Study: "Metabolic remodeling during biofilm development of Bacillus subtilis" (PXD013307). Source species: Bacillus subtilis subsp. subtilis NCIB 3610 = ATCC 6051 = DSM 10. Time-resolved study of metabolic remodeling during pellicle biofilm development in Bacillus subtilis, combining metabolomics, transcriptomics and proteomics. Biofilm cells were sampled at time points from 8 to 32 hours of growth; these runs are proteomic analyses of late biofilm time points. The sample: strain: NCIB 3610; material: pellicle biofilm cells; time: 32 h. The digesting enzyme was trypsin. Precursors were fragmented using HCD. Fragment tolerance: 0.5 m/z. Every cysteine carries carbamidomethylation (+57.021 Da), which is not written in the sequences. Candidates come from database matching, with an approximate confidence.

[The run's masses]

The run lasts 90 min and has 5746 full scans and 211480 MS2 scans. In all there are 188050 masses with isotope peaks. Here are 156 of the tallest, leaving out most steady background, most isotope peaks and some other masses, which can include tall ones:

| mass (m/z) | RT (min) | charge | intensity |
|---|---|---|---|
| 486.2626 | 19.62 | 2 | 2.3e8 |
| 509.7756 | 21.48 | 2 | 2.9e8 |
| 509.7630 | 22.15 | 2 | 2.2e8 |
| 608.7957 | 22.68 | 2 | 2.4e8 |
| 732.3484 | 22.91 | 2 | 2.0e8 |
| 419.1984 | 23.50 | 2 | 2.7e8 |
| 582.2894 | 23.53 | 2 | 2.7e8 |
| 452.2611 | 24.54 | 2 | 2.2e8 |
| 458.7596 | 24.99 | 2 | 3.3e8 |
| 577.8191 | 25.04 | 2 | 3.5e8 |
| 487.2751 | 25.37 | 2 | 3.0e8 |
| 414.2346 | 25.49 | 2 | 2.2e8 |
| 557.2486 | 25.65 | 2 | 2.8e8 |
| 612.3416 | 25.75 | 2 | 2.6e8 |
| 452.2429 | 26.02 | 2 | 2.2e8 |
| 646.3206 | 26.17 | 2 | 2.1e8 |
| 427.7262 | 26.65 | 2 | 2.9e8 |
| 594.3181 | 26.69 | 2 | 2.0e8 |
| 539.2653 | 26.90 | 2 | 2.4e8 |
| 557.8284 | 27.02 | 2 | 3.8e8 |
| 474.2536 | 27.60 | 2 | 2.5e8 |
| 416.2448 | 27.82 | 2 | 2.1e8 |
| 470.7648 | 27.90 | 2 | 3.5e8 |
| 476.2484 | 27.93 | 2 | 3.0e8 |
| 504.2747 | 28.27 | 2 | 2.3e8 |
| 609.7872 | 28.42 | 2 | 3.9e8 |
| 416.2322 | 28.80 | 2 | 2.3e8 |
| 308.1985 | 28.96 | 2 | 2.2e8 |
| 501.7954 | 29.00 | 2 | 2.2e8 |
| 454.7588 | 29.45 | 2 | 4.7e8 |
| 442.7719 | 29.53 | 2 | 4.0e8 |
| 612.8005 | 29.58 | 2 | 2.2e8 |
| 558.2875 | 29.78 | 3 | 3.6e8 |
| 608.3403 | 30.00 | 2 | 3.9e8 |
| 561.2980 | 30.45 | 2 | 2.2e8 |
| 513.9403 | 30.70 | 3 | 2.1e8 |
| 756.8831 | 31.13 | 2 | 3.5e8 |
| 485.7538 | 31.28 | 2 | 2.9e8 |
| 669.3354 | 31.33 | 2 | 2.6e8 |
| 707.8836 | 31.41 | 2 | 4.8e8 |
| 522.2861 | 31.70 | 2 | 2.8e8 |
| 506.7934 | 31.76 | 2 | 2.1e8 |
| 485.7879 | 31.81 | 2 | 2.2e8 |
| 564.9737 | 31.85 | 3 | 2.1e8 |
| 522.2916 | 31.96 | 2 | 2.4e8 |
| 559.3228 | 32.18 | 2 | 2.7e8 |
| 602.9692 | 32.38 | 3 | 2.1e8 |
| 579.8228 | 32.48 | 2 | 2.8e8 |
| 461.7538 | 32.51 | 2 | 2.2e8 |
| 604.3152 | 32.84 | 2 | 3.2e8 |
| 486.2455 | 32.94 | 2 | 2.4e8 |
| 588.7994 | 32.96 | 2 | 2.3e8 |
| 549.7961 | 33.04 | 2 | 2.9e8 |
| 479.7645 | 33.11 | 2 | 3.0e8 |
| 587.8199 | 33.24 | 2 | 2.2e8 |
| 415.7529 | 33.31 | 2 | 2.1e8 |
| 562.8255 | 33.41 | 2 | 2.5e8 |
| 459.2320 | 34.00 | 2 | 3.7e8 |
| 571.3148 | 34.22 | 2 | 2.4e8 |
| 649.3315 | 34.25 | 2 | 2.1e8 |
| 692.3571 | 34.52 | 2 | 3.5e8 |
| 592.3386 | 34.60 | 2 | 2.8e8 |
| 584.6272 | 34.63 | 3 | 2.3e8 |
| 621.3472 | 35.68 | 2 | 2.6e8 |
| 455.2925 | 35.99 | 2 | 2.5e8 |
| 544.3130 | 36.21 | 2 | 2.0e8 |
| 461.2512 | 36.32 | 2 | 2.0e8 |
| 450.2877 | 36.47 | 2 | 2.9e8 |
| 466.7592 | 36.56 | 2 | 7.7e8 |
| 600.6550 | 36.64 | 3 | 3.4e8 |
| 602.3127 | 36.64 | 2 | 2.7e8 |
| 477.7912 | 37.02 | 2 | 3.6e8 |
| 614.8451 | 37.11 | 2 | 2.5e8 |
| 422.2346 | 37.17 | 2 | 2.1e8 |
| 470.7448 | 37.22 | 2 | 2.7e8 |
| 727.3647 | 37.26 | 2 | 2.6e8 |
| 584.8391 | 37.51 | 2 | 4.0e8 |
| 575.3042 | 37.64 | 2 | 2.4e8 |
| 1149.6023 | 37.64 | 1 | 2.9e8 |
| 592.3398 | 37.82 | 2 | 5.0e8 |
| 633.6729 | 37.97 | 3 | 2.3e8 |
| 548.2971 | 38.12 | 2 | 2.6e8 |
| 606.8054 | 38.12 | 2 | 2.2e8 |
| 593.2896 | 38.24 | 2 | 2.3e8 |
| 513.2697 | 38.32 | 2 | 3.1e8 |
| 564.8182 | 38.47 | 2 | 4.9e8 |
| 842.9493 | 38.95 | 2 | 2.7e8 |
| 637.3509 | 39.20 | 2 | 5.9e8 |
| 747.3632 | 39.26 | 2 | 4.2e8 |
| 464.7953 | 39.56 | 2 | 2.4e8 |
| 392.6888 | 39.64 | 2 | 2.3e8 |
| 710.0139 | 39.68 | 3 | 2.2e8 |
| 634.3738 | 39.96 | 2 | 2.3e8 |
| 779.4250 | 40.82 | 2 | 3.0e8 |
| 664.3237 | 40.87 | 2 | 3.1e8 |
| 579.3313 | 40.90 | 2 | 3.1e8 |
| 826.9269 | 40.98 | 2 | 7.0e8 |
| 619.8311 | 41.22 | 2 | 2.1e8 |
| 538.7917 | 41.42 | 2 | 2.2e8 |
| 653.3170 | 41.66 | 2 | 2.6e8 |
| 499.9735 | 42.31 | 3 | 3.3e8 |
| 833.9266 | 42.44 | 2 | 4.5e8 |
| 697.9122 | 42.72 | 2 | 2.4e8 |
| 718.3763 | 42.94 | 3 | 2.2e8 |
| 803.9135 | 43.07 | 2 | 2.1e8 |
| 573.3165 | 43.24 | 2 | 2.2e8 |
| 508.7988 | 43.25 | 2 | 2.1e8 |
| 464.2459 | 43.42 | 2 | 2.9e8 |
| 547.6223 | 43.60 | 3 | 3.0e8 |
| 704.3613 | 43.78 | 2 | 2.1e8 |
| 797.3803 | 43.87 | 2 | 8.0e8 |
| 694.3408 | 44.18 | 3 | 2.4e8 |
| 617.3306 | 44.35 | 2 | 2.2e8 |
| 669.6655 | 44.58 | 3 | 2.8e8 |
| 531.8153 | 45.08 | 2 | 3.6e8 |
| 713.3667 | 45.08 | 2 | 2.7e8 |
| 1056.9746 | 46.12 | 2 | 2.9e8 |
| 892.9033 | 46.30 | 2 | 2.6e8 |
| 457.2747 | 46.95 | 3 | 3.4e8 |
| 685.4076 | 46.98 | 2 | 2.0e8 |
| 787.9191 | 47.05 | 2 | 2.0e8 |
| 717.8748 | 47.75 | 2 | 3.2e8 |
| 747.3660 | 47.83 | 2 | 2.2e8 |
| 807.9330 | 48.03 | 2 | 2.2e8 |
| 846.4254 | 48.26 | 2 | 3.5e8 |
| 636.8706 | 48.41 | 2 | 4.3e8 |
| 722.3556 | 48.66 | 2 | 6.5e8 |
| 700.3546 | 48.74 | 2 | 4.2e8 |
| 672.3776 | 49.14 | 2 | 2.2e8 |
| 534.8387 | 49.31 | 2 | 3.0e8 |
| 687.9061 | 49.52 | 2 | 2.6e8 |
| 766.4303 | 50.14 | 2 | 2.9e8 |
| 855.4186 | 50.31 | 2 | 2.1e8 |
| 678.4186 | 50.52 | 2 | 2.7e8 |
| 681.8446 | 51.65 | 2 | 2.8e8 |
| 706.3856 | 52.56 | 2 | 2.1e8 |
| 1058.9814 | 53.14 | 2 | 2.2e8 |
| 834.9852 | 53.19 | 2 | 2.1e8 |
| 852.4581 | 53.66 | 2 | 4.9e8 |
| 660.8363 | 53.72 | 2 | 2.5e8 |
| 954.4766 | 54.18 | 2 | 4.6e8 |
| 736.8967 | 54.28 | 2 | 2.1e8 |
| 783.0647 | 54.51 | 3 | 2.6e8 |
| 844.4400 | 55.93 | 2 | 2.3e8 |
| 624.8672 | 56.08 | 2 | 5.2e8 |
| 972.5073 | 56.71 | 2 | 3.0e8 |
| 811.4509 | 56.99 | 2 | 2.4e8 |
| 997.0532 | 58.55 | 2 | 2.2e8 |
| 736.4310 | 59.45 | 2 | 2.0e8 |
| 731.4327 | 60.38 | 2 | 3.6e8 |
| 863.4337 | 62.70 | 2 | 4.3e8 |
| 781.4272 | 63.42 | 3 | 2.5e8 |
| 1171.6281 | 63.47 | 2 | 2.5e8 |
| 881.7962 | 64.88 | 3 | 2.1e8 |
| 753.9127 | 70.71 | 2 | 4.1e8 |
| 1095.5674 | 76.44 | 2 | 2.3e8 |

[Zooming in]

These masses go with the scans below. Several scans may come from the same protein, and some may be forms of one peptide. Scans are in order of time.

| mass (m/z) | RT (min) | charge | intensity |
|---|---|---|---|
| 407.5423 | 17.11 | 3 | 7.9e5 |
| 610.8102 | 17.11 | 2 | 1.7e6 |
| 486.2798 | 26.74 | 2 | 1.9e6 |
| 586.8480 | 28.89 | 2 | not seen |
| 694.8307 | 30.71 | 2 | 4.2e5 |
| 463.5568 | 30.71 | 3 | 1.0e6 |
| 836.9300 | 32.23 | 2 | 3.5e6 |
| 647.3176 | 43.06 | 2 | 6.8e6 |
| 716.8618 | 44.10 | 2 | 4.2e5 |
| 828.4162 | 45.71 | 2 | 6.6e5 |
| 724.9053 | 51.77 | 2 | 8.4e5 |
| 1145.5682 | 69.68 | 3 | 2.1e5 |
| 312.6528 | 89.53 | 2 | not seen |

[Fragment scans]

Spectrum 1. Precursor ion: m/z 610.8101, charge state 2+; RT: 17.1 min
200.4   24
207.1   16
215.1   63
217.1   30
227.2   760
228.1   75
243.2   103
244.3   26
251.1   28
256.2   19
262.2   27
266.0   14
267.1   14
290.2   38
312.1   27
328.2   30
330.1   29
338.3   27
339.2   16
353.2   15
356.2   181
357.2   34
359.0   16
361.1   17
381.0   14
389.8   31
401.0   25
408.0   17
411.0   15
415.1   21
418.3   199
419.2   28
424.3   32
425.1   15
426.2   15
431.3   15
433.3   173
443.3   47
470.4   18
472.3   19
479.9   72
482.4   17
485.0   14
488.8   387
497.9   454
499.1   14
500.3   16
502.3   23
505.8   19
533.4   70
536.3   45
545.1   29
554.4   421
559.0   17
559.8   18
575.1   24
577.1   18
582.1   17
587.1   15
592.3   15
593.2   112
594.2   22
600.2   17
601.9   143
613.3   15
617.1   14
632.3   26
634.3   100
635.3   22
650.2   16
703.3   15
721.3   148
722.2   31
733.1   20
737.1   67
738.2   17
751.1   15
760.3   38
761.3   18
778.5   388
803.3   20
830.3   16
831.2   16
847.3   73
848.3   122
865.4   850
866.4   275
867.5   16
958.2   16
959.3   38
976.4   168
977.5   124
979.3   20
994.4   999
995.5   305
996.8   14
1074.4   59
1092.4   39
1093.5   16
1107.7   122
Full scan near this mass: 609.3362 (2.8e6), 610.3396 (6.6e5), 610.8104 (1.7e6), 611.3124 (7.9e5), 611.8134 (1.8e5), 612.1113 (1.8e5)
ID: LLESGSTDRDK, almost certain
Ion assignments:
227.2 b2
262.2 y2
328.2 a3
338.3 b3-H2O
356.2 b3
357.2 b3 M+1
389.8 y7++
418.3 y3
419.2 y3 M+1
433.3 y8++
443.3 b4
488.8 y9-H2O++
497.9 y9++
533.4 y4
554.4 y10++
601.9 prec-H2O++
634.3 y5
635.3 y5 M+1
721.3 y6
722.2 y6 M+1
760.3 y7-H2O
778.5 y7
803.3 b8
847.3 y8-H2O
848.3 y8-NH3
865.4 y8
866.4 y8 M+1
959.3 b9
976.4 y9-H2O
977.5 y9-H2O M+1
994.4 y9
995.5 y9 M+1
1074.4 b10
1107.7 y10

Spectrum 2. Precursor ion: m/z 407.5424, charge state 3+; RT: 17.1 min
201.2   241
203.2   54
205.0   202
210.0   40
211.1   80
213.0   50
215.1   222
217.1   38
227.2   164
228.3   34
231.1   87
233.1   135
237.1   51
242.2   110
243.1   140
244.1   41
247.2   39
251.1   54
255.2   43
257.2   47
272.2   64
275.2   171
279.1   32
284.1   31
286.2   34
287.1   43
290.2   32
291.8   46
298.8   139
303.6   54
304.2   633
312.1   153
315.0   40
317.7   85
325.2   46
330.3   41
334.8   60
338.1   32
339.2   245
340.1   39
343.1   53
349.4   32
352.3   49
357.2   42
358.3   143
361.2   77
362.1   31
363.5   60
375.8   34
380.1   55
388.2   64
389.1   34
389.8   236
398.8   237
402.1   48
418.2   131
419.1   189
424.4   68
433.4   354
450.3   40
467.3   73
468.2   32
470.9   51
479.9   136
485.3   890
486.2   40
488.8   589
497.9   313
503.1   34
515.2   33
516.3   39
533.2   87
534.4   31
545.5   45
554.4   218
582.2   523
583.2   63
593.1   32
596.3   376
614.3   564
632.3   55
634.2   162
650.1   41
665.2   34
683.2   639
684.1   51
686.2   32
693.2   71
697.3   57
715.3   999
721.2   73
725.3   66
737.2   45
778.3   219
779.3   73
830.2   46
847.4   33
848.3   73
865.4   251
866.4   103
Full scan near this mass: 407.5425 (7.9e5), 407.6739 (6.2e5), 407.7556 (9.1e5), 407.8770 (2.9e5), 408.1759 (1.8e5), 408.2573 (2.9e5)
The same neutral mass as scan 1, in a different charge state and at about the same time. Shared peaks include scan 1's y4, y5, y7, y7++, y8, y8++, y9++ and y10++.
ID: LLESGSTDRDK, almost certain
Ion assignments:
227.2 b2
317.7 y5++
389.8 y7++
418.2 y3
433.4 y8++
497.9 y9++
533.2 y4
534.4 y4 M+1
554.4 y10++
634.2 y5
778.3 y7
779.3 y7 M+1
865.4 y8
866.4 y8 M+1

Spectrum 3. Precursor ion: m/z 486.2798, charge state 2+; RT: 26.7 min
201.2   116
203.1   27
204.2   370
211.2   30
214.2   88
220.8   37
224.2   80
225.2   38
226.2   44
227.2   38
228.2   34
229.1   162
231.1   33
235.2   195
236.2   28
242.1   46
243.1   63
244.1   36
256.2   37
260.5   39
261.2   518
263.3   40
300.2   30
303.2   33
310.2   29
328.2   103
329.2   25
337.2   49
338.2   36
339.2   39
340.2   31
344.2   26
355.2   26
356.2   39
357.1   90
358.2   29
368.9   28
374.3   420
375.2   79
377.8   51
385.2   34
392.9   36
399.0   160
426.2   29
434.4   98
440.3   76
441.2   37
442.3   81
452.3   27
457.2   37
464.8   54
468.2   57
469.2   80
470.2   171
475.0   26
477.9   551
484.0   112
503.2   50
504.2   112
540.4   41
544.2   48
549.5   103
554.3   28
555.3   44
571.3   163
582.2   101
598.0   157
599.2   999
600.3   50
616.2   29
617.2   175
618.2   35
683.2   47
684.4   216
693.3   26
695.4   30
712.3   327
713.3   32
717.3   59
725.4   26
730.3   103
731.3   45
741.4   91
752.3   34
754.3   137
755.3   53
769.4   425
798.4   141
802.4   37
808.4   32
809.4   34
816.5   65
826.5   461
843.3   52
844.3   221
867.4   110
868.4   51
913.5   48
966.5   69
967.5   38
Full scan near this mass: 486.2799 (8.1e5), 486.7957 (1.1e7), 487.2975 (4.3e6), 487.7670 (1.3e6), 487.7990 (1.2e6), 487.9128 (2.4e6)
ID: QLILENNK, almost certain
Ion assignments:
214.2 a2
224.2 b2-H2O
242.1 b2
243.1 y2-H2O
261.2 y2
337.2 b3-H2O
355.2 b3
357.1 y3-H2O
468.2 b4
504.2 y4
617.2 y5
618.2 y5 M+1
730.3 y6
731.3 y6 M+1
808.4 b7-NH3
826.5 y7-NH3

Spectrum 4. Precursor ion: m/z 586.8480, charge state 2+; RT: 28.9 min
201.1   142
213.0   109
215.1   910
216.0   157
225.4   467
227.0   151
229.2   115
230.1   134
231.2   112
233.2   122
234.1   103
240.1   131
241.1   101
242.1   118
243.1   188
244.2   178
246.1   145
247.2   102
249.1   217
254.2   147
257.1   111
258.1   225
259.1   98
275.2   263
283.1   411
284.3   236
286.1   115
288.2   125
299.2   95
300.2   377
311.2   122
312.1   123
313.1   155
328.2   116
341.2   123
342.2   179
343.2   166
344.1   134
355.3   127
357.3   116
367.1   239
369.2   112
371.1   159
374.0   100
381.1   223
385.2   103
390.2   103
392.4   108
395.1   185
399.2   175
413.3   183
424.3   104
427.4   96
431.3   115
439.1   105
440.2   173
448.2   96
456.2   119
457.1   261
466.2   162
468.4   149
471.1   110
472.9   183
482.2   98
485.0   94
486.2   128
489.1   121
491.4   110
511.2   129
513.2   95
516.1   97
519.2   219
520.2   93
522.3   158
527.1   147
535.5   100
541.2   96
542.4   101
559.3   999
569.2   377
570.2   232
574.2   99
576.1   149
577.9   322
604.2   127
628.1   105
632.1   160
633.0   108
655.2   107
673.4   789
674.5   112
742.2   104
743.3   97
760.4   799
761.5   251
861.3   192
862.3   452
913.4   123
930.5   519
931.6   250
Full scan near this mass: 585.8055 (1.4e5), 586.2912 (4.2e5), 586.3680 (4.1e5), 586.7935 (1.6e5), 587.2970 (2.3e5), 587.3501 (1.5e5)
ID: ELGLSPSTIKK, almost certain
Ion assignments:
215.1 a2
243.1 b2
258.1 y2-NH3
275.2 y2
300.2 b3
385.2 a4
413.3 b4
482.2 b5-H2O
559.3 y5-NH3
577.9 prec-H2O++
673.4 y6
674.5 y6 M+1
760.4 y7
761.5 y7 M+1
930.5 y9
931.6 y9 M+1

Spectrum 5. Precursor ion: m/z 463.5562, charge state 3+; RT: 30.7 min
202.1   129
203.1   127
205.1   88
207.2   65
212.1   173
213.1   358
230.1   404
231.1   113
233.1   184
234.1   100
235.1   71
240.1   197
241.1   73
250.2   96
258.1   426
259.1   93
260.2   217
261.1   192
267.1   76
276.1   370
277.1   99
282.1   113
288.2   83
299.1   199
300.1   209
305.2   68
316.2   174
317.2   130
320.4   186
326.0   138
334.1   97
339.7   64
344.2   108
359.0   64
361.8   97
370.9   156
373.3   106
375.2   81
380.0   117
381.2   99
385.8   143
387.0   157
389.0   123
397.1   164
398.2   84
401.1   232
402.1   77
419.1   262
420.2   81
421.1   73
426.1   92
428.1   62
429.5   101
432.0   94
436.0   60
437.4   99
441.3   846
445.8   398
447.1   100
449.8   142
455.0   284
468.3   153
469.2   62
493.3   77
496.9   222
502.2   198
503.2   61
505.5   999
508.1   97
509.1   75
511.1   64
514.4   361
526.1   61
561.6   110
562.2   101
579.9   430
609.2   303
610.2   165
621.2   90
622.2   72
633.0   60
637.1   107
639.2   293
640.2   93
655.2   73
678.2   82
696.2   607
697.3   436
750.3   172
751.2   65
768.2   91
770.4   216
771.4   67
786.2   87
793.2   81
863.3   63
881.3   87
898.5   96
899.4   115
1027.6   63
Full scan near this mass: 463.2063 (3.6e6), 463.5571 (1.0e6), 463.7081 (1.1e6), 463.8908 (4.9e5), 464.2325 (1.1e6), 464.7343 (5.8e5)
ID: ETMEQMHEIIK, almost certain
Ion assignments:
213.1 b2-H2O
260.2 y2
320.4 y5++
334.1 a3
373.3 y3
385.8 y6++
449.8 y7++
502.2 y4
503.2 y4 M+1
514.4 y8++
579.9 y9++
639.2 y5
640.2 y5 M+1
750.3 b6
751.2 b6 M+1
770.4 y6
771.4 y6 M+1
898.5 y7
1027.6 y8

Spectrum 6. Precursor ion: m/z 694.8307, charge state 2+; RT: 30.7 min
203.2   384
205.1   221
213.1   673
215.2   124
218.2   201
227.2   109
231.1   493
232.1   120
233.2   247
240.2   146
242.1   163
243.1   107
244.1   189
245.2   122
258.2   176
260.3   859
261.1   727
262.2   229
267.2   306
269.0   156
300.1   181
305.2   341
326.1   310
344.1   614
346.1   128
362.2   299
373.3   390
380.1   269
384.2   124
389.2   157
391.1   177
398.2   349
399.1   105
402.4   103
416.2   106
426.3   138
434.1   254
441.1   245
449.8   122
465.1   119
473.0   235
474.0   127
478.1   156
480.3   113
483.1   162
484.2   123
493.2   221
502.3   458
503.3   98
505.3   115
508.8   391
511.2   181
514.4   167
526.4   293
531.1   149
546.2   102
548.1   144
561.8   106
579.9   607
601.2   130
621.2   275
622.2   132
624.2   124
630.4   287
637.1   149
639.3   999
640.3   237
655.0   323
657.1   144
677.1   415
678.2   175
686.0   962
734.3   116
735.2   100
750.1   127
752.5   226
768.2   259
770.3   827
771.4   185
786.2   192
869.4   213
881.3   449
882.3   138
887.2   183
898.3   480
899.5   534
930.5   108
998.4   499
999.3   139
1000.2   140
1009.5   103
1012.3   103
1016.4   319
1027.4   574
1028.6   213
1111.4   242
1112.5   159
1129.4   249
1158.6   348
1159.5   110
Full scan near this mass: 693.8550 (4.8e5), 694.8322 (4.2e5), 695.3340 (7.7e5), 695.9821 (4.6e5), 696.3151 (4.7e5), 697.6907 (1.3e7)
The same neutral mass as scan 5, in a different charge state and at about the same time. Shared peaks include scan 5's y3, y4, y5, y6, y7, y8, y8++ and y9++.
ID: ETMEQMHEIIK, almost certain
Ion assignments:
203.2 a2
213.1 b2-H2O
231.1 b2
242.1 y2-H2O
260.3 y2
344.1 b3-H2O
362.2 b3
373.3 y3
502.3 y4
503.3 y4 M+1
508.8 b8++
514.4 y8++
579.9 y9++
601.2 b5-H2O
639.3 y5
640.3 y5 M+1
686.0 prec-H2O++
750.1 b6
770.3 y6
771.4 y6 M+1
898.3 y7
998.4 b8-H2O
1016.4 b8
1027.4 y8
1028.6 y8 M+1
1111.4 b9-H2O
1112.5 b9-H2O M+1
1129.4 b9
1158.6 y9
1159.5 y9 M+1

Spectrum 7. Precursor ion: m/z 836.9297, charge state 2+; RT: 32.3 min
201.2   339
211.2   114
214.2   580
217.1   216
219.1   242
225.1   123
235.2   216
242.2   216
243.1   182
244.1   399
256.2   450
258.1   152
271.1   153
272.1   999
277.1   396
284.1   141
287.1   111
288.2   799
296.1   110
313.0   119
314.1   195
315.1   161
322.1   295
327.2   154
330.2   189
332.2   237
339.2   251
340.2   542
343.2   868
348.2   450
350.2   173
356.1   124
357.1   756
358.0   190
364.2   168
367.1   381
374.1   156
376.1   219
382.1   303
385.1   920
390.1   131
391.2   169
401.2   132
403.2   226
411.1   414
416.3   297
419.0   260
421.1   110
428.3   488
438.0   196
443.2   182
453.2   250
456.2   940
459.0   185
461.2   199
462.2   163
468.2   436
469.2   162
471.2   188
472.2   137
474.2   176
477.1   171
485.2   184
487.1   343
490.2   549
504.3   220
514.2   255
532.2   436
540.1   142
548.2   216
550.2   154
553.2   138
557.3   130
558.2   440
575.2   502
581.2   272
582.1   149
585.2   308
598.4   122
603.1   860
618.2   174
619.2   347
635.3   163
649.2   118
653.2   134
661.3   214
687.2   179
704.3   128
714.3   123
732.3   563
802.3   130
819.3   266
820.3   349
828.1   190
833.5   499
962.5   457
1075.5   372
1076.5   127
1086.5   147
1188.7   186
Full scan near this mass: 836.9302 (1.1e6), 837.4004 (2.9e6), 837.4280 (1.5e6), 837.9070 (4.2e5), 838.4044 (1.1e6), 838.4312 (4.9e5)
ID: QIDQLLESQNQTQK, almost certain
Ion assignments:
214.2 a2
225.1 b2-NH3
242.2 b2
258.1 y2-NH3
339.2 b3-H2O
340.2 b3-NH3
357.1 b3
358.0 b3 M+1
376.1 y3
468.2 b4-NH3
469.2 b4-NH3 M+1
485.2 b4
504.3 y4
581.2 b5-NH3
598.4 b5
618.2 y5
828.1 prec-H2O++
833.5 y7
962.5 y8
1075.5 y9
1076.5 y9 M+1
1188.7 y10

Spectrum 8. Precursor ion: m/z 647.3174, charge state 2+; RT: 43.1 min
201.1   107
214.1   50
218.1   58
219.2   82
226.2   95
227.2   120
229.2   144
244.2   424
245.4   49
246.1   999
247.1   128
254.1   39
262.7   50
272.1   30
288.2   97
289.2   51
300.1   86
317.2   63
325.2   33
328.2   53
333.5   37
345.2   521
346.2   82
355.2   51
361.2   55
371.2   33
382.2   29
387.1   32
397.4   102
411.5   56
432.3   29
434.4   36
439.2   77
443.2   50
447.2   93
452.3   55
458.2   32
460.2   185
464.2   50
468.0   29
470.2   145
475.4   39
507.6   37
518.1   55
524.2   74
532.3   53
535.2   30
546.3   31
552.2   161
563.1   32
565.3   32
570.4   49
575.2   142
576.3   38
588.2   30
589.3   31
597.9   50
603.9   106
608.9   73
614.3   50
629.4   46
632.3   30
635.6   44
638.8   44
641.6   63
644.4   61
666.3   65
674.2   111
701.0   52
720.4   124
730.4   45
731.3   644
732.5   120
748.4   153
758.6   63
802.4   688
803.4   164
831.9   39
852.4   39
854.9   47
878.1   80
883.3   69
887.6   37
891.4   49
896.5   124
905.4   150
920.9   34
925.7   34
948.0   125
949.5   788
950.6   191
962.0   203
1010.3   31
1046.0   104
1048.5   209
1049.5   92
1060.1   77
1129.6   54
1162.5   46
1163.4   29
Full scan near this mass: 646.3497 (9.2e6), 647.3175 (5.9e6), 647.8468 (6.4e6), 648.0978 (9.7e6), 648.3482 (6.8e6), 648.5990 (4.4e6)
ID: MNVFAGVDDVAR, almost certain
Ion assignments:
218.1 a2
229.2 y2-NH3 or b2-NH3
246.1 y2
317.2 a3
345.2 y3 or b3
443.2 y4-NH3
460.2 y4
464.2 a4
535.2 a5
546.3 b5-NH3
575.2 y5
576.3 y5 M+1
674.2 y6
731.3 y7
732.5 y7 M+1
802.4 y8
803.4 y8 M+1
949.5 y9
950.6 y9 M+1
1048.5 y10 or b10
1162.5 y11
1163.4 y11 M+1

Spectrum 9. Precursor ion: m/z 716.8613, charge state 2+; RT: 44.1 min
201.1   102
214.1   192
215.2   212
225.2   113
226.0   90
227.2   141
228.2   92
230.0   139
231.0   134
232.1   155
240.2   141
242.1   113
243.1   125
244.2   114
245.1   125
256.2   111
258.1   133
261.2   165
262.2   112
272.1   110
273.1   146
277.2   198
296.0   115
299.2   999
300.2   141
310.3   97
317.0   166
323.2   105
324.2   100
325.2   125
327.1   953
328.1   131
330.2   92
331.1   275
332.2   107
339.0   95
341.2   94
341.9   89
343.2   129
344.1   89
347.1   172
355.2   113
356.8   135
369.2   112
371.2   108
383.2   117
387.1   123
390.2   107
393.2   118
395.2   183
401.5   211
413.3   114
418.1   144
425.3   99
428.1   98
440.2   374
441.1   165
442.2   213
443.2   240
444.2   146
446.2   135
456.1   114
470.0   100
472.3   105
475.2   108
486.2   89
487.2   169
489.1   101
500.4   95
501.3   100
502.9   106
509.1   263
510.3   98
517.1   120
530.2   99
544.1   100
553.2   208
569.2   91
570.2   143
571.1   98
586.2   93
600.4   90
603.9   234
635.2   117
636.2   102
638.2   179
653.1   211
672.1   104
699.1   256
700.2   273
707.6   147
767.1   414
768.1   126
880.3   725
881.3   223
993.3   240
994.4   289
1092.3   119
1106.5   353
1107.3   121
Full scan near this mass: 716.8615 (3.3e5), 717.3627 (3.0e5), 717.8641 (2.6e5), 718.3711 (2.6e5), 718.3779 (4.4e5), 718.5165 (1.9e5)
ID: YYLLIEENGYR, almost certain
Ion assignments:
299.2 a2
327.1 b2
395.2 y3
440.2 b3
509.1 y4
510.3 y4 M+1
553.2 b4
638.2 y5
767.1 y6
768.1 y6 M+1
880.3 y7
881.3 y7 M+1
993.3 y8
1106.5 y9
1107.3 y9 M+1

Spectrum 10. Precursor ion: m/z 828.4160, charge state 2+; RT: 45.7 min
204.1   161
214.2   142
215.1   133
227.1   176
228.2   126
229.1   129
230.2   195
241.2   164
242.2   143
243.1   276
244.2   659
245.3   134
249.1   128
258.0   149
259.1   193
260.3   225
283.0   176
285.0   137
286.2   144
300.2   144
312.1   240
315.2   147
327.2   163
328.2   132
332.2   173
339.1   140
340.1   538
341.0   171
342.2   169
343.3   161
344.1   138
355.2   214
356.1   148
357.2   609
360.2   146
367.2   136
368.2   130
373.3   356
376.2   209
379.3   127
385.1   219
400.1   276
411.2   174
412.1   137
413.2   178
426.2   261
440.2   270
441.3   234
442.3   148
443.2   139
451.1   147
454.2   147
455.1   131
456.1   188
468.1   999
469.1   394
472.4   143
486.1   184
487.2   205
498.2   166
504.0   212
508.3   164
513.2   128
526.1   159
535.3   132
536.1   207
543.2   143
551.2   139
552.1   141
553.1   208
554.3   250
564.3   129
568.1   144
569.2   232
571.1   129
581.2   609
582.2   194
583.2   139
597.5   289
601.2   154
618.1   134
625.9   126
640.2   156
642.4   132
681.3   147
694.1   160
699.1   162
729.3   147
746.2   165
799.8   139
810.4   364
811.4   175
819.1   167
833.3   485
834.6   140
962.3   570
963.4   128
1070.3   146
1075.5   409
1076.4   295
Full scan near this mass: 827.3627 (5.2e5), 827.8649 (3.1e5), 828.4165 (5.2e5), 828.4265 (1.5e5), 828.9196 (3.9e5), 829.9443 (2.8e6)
Relative to scan 7, the neutral mass is about 17.03 Da lighter. Shared peaks include that scan's y3, y7, y8 and y9. Moved by the same mass: that scan's b3 to 340.1, b4 to 468.1, b5 to 581.2.
ID: [-17.0265]-QIDQLLESQNQTQK, almost certain
Ion assignments:
258.0 y2-NH3
312.1 a3
340.1 b3
376.2 y3
451.1 b4-NH3
468.1 b4
469.1 b4 M+1
487.2 y4-NH3
581.2 b5
582.2 b5 M+1
601.2 y5-NH3
729.3 y6-NH3
833.3 y7
962.3 y8
963.4 y8 M+1
1075.5 y9
1076.4 y9 M+1

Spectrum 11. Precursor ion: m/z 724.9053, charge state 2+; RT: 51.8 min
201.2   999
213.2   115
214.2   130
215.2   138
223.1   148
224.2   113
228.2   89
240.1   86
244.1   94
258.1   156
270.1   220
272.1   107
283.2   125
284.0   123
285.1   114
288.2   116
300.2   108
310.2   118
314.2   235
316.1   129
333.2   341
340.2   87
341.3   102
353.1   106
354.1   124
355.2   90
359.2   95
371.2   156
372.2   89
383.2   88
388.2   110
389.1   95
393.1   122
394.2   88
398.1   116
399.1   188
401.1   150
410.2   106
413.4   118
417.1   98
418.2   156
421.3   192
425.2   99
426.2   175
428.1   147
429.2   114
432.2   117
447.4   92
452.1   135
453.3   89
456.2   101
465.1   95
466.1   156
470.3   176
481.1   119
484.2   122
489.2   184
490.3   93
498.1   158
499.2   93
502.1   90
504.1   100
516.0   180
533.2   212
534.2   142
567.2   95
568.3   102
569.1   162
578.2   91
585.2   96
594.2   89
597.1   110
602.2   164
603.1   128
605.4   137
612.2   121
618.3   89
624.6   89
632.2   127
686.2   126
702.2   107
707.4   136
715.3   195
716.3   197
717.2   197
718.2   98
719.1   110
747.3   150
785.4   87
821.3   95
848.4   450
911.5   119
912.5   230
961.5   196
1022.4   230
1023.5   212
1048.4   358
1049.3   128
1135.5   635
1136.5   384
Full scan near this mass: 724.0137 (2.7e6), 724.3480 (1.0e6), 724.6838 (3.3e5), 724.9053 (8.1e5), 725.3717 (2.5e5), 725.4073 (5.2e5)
ID: TVISSITDVTVWK, almost certain
Ion assignments:
201.2 b2
314.2 b3
316.1 y2-NH3
333.2 y2
383.2 b4-H2O
401.1 b4
432.2 y3
470.3 b5-H2O
533.2 y4
632.2 y5
747.3 y6
848.4 y7
961.5 y8
1048.4 y9
1049.3 y9 M+1
1135.5 y10
1136.5 y10 M+1

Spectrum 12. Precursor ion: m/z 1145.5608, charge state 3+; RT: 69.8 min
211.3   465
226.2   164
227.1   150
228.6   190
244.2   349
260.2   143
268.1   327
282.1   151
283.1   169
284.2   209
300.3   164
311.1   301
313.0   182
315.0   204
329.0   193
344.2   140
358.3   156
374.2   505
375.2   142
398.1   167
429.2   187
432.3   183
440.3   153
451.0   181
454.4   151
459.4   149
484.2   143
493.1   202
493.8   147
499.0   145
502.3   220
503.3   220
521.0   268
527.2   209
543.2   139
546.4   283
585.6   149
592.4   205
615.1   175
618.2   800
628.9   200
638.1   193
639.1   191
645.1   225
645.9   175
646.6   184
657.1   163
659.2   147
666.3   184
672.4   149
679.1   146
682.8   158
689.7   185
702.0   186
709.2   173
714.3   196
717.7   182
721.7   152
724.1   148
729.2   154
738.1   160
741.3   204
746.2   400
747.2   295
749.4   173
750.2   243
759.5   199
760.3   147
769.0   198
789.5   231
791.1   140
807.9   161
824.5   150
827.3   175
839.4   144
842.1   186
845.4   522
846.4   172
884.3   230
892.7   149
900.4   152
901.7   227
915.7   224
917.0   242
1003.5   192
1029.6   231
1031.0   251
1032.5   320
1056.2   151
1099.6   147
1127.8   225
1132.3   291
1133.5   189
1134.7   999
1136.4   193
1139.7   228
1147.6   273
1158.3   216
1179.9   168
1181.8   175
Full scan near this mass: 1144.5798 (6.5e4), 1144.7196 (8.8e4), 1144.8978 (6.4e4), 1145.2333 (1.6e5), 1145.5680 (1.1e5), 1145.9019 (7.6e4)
ID: no reliable match

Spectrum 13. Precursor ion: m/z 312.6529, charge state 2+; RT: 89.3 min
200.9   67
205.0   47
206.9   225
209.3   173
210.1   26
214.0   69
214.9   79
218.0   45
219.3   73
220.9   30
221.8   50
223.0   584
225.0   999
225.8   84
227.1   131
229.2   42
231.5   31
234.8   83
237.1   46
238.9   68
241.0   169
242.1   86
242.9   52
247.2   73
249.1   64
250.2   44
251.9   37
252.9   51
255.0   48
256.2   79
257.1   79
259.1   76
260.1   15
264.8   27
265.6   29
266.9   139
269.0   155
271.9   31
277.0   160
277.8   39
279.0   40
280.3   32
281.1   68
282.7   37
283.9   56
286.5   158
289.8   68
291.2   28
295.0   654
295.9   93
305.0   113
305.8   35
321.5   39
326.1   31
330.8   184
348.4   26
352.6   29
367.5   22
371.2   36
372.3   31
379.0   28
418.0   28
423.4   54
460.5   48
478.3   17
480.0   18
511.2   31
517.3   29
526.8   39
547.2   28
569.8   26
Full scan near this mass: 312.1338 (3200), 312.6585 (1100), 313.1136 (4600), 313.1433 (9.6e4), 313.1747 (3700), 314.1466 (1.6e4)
ID: none found

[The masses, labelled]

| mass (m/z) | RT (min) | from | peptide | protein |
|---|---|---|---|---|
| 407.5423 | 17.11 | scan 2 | LLESGSTDRDK | zpcW |
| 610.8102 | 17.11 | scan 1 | LLESGSTDRDK | zpcW |
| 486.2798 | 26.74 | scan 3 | QLILENNK | zpcW |
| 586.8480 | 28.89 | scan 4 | ELGLSPSTIKK | zpcW |
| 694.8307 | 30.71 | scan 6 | ETMEQMHEIIK | zpcW |
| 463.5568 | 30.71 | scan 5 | ETMEQMHEIIK | zpcW |
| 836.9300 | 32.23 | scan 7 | QIDQLLESQNQTQK | zpcW |
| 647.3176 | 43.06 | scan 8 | MNVFAGVDDVAR | zpcW |
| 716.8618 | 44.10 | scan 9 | YYLLIEENGYR | zpcW |
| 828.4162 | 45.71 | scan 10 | [-17.0265]-QIDQLLESQNQTQK | zpcW |
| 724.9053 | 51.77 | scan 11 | TVISSITDVTVWK | zpcW |
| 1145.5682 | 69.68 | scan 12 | unknown | - |
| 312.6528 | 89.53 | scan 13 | unknown | - |

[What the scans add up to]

- Scans 1, 2, 3, 4, 5, 6, 7, 8, 9, 10 and 11: 8 peptides of HTH DNA-binding protein (zpcW, S5DQ32). These scans cover residues 1-34, 73-85, 105-115, 120-144 and 158-165 of its 174 residues.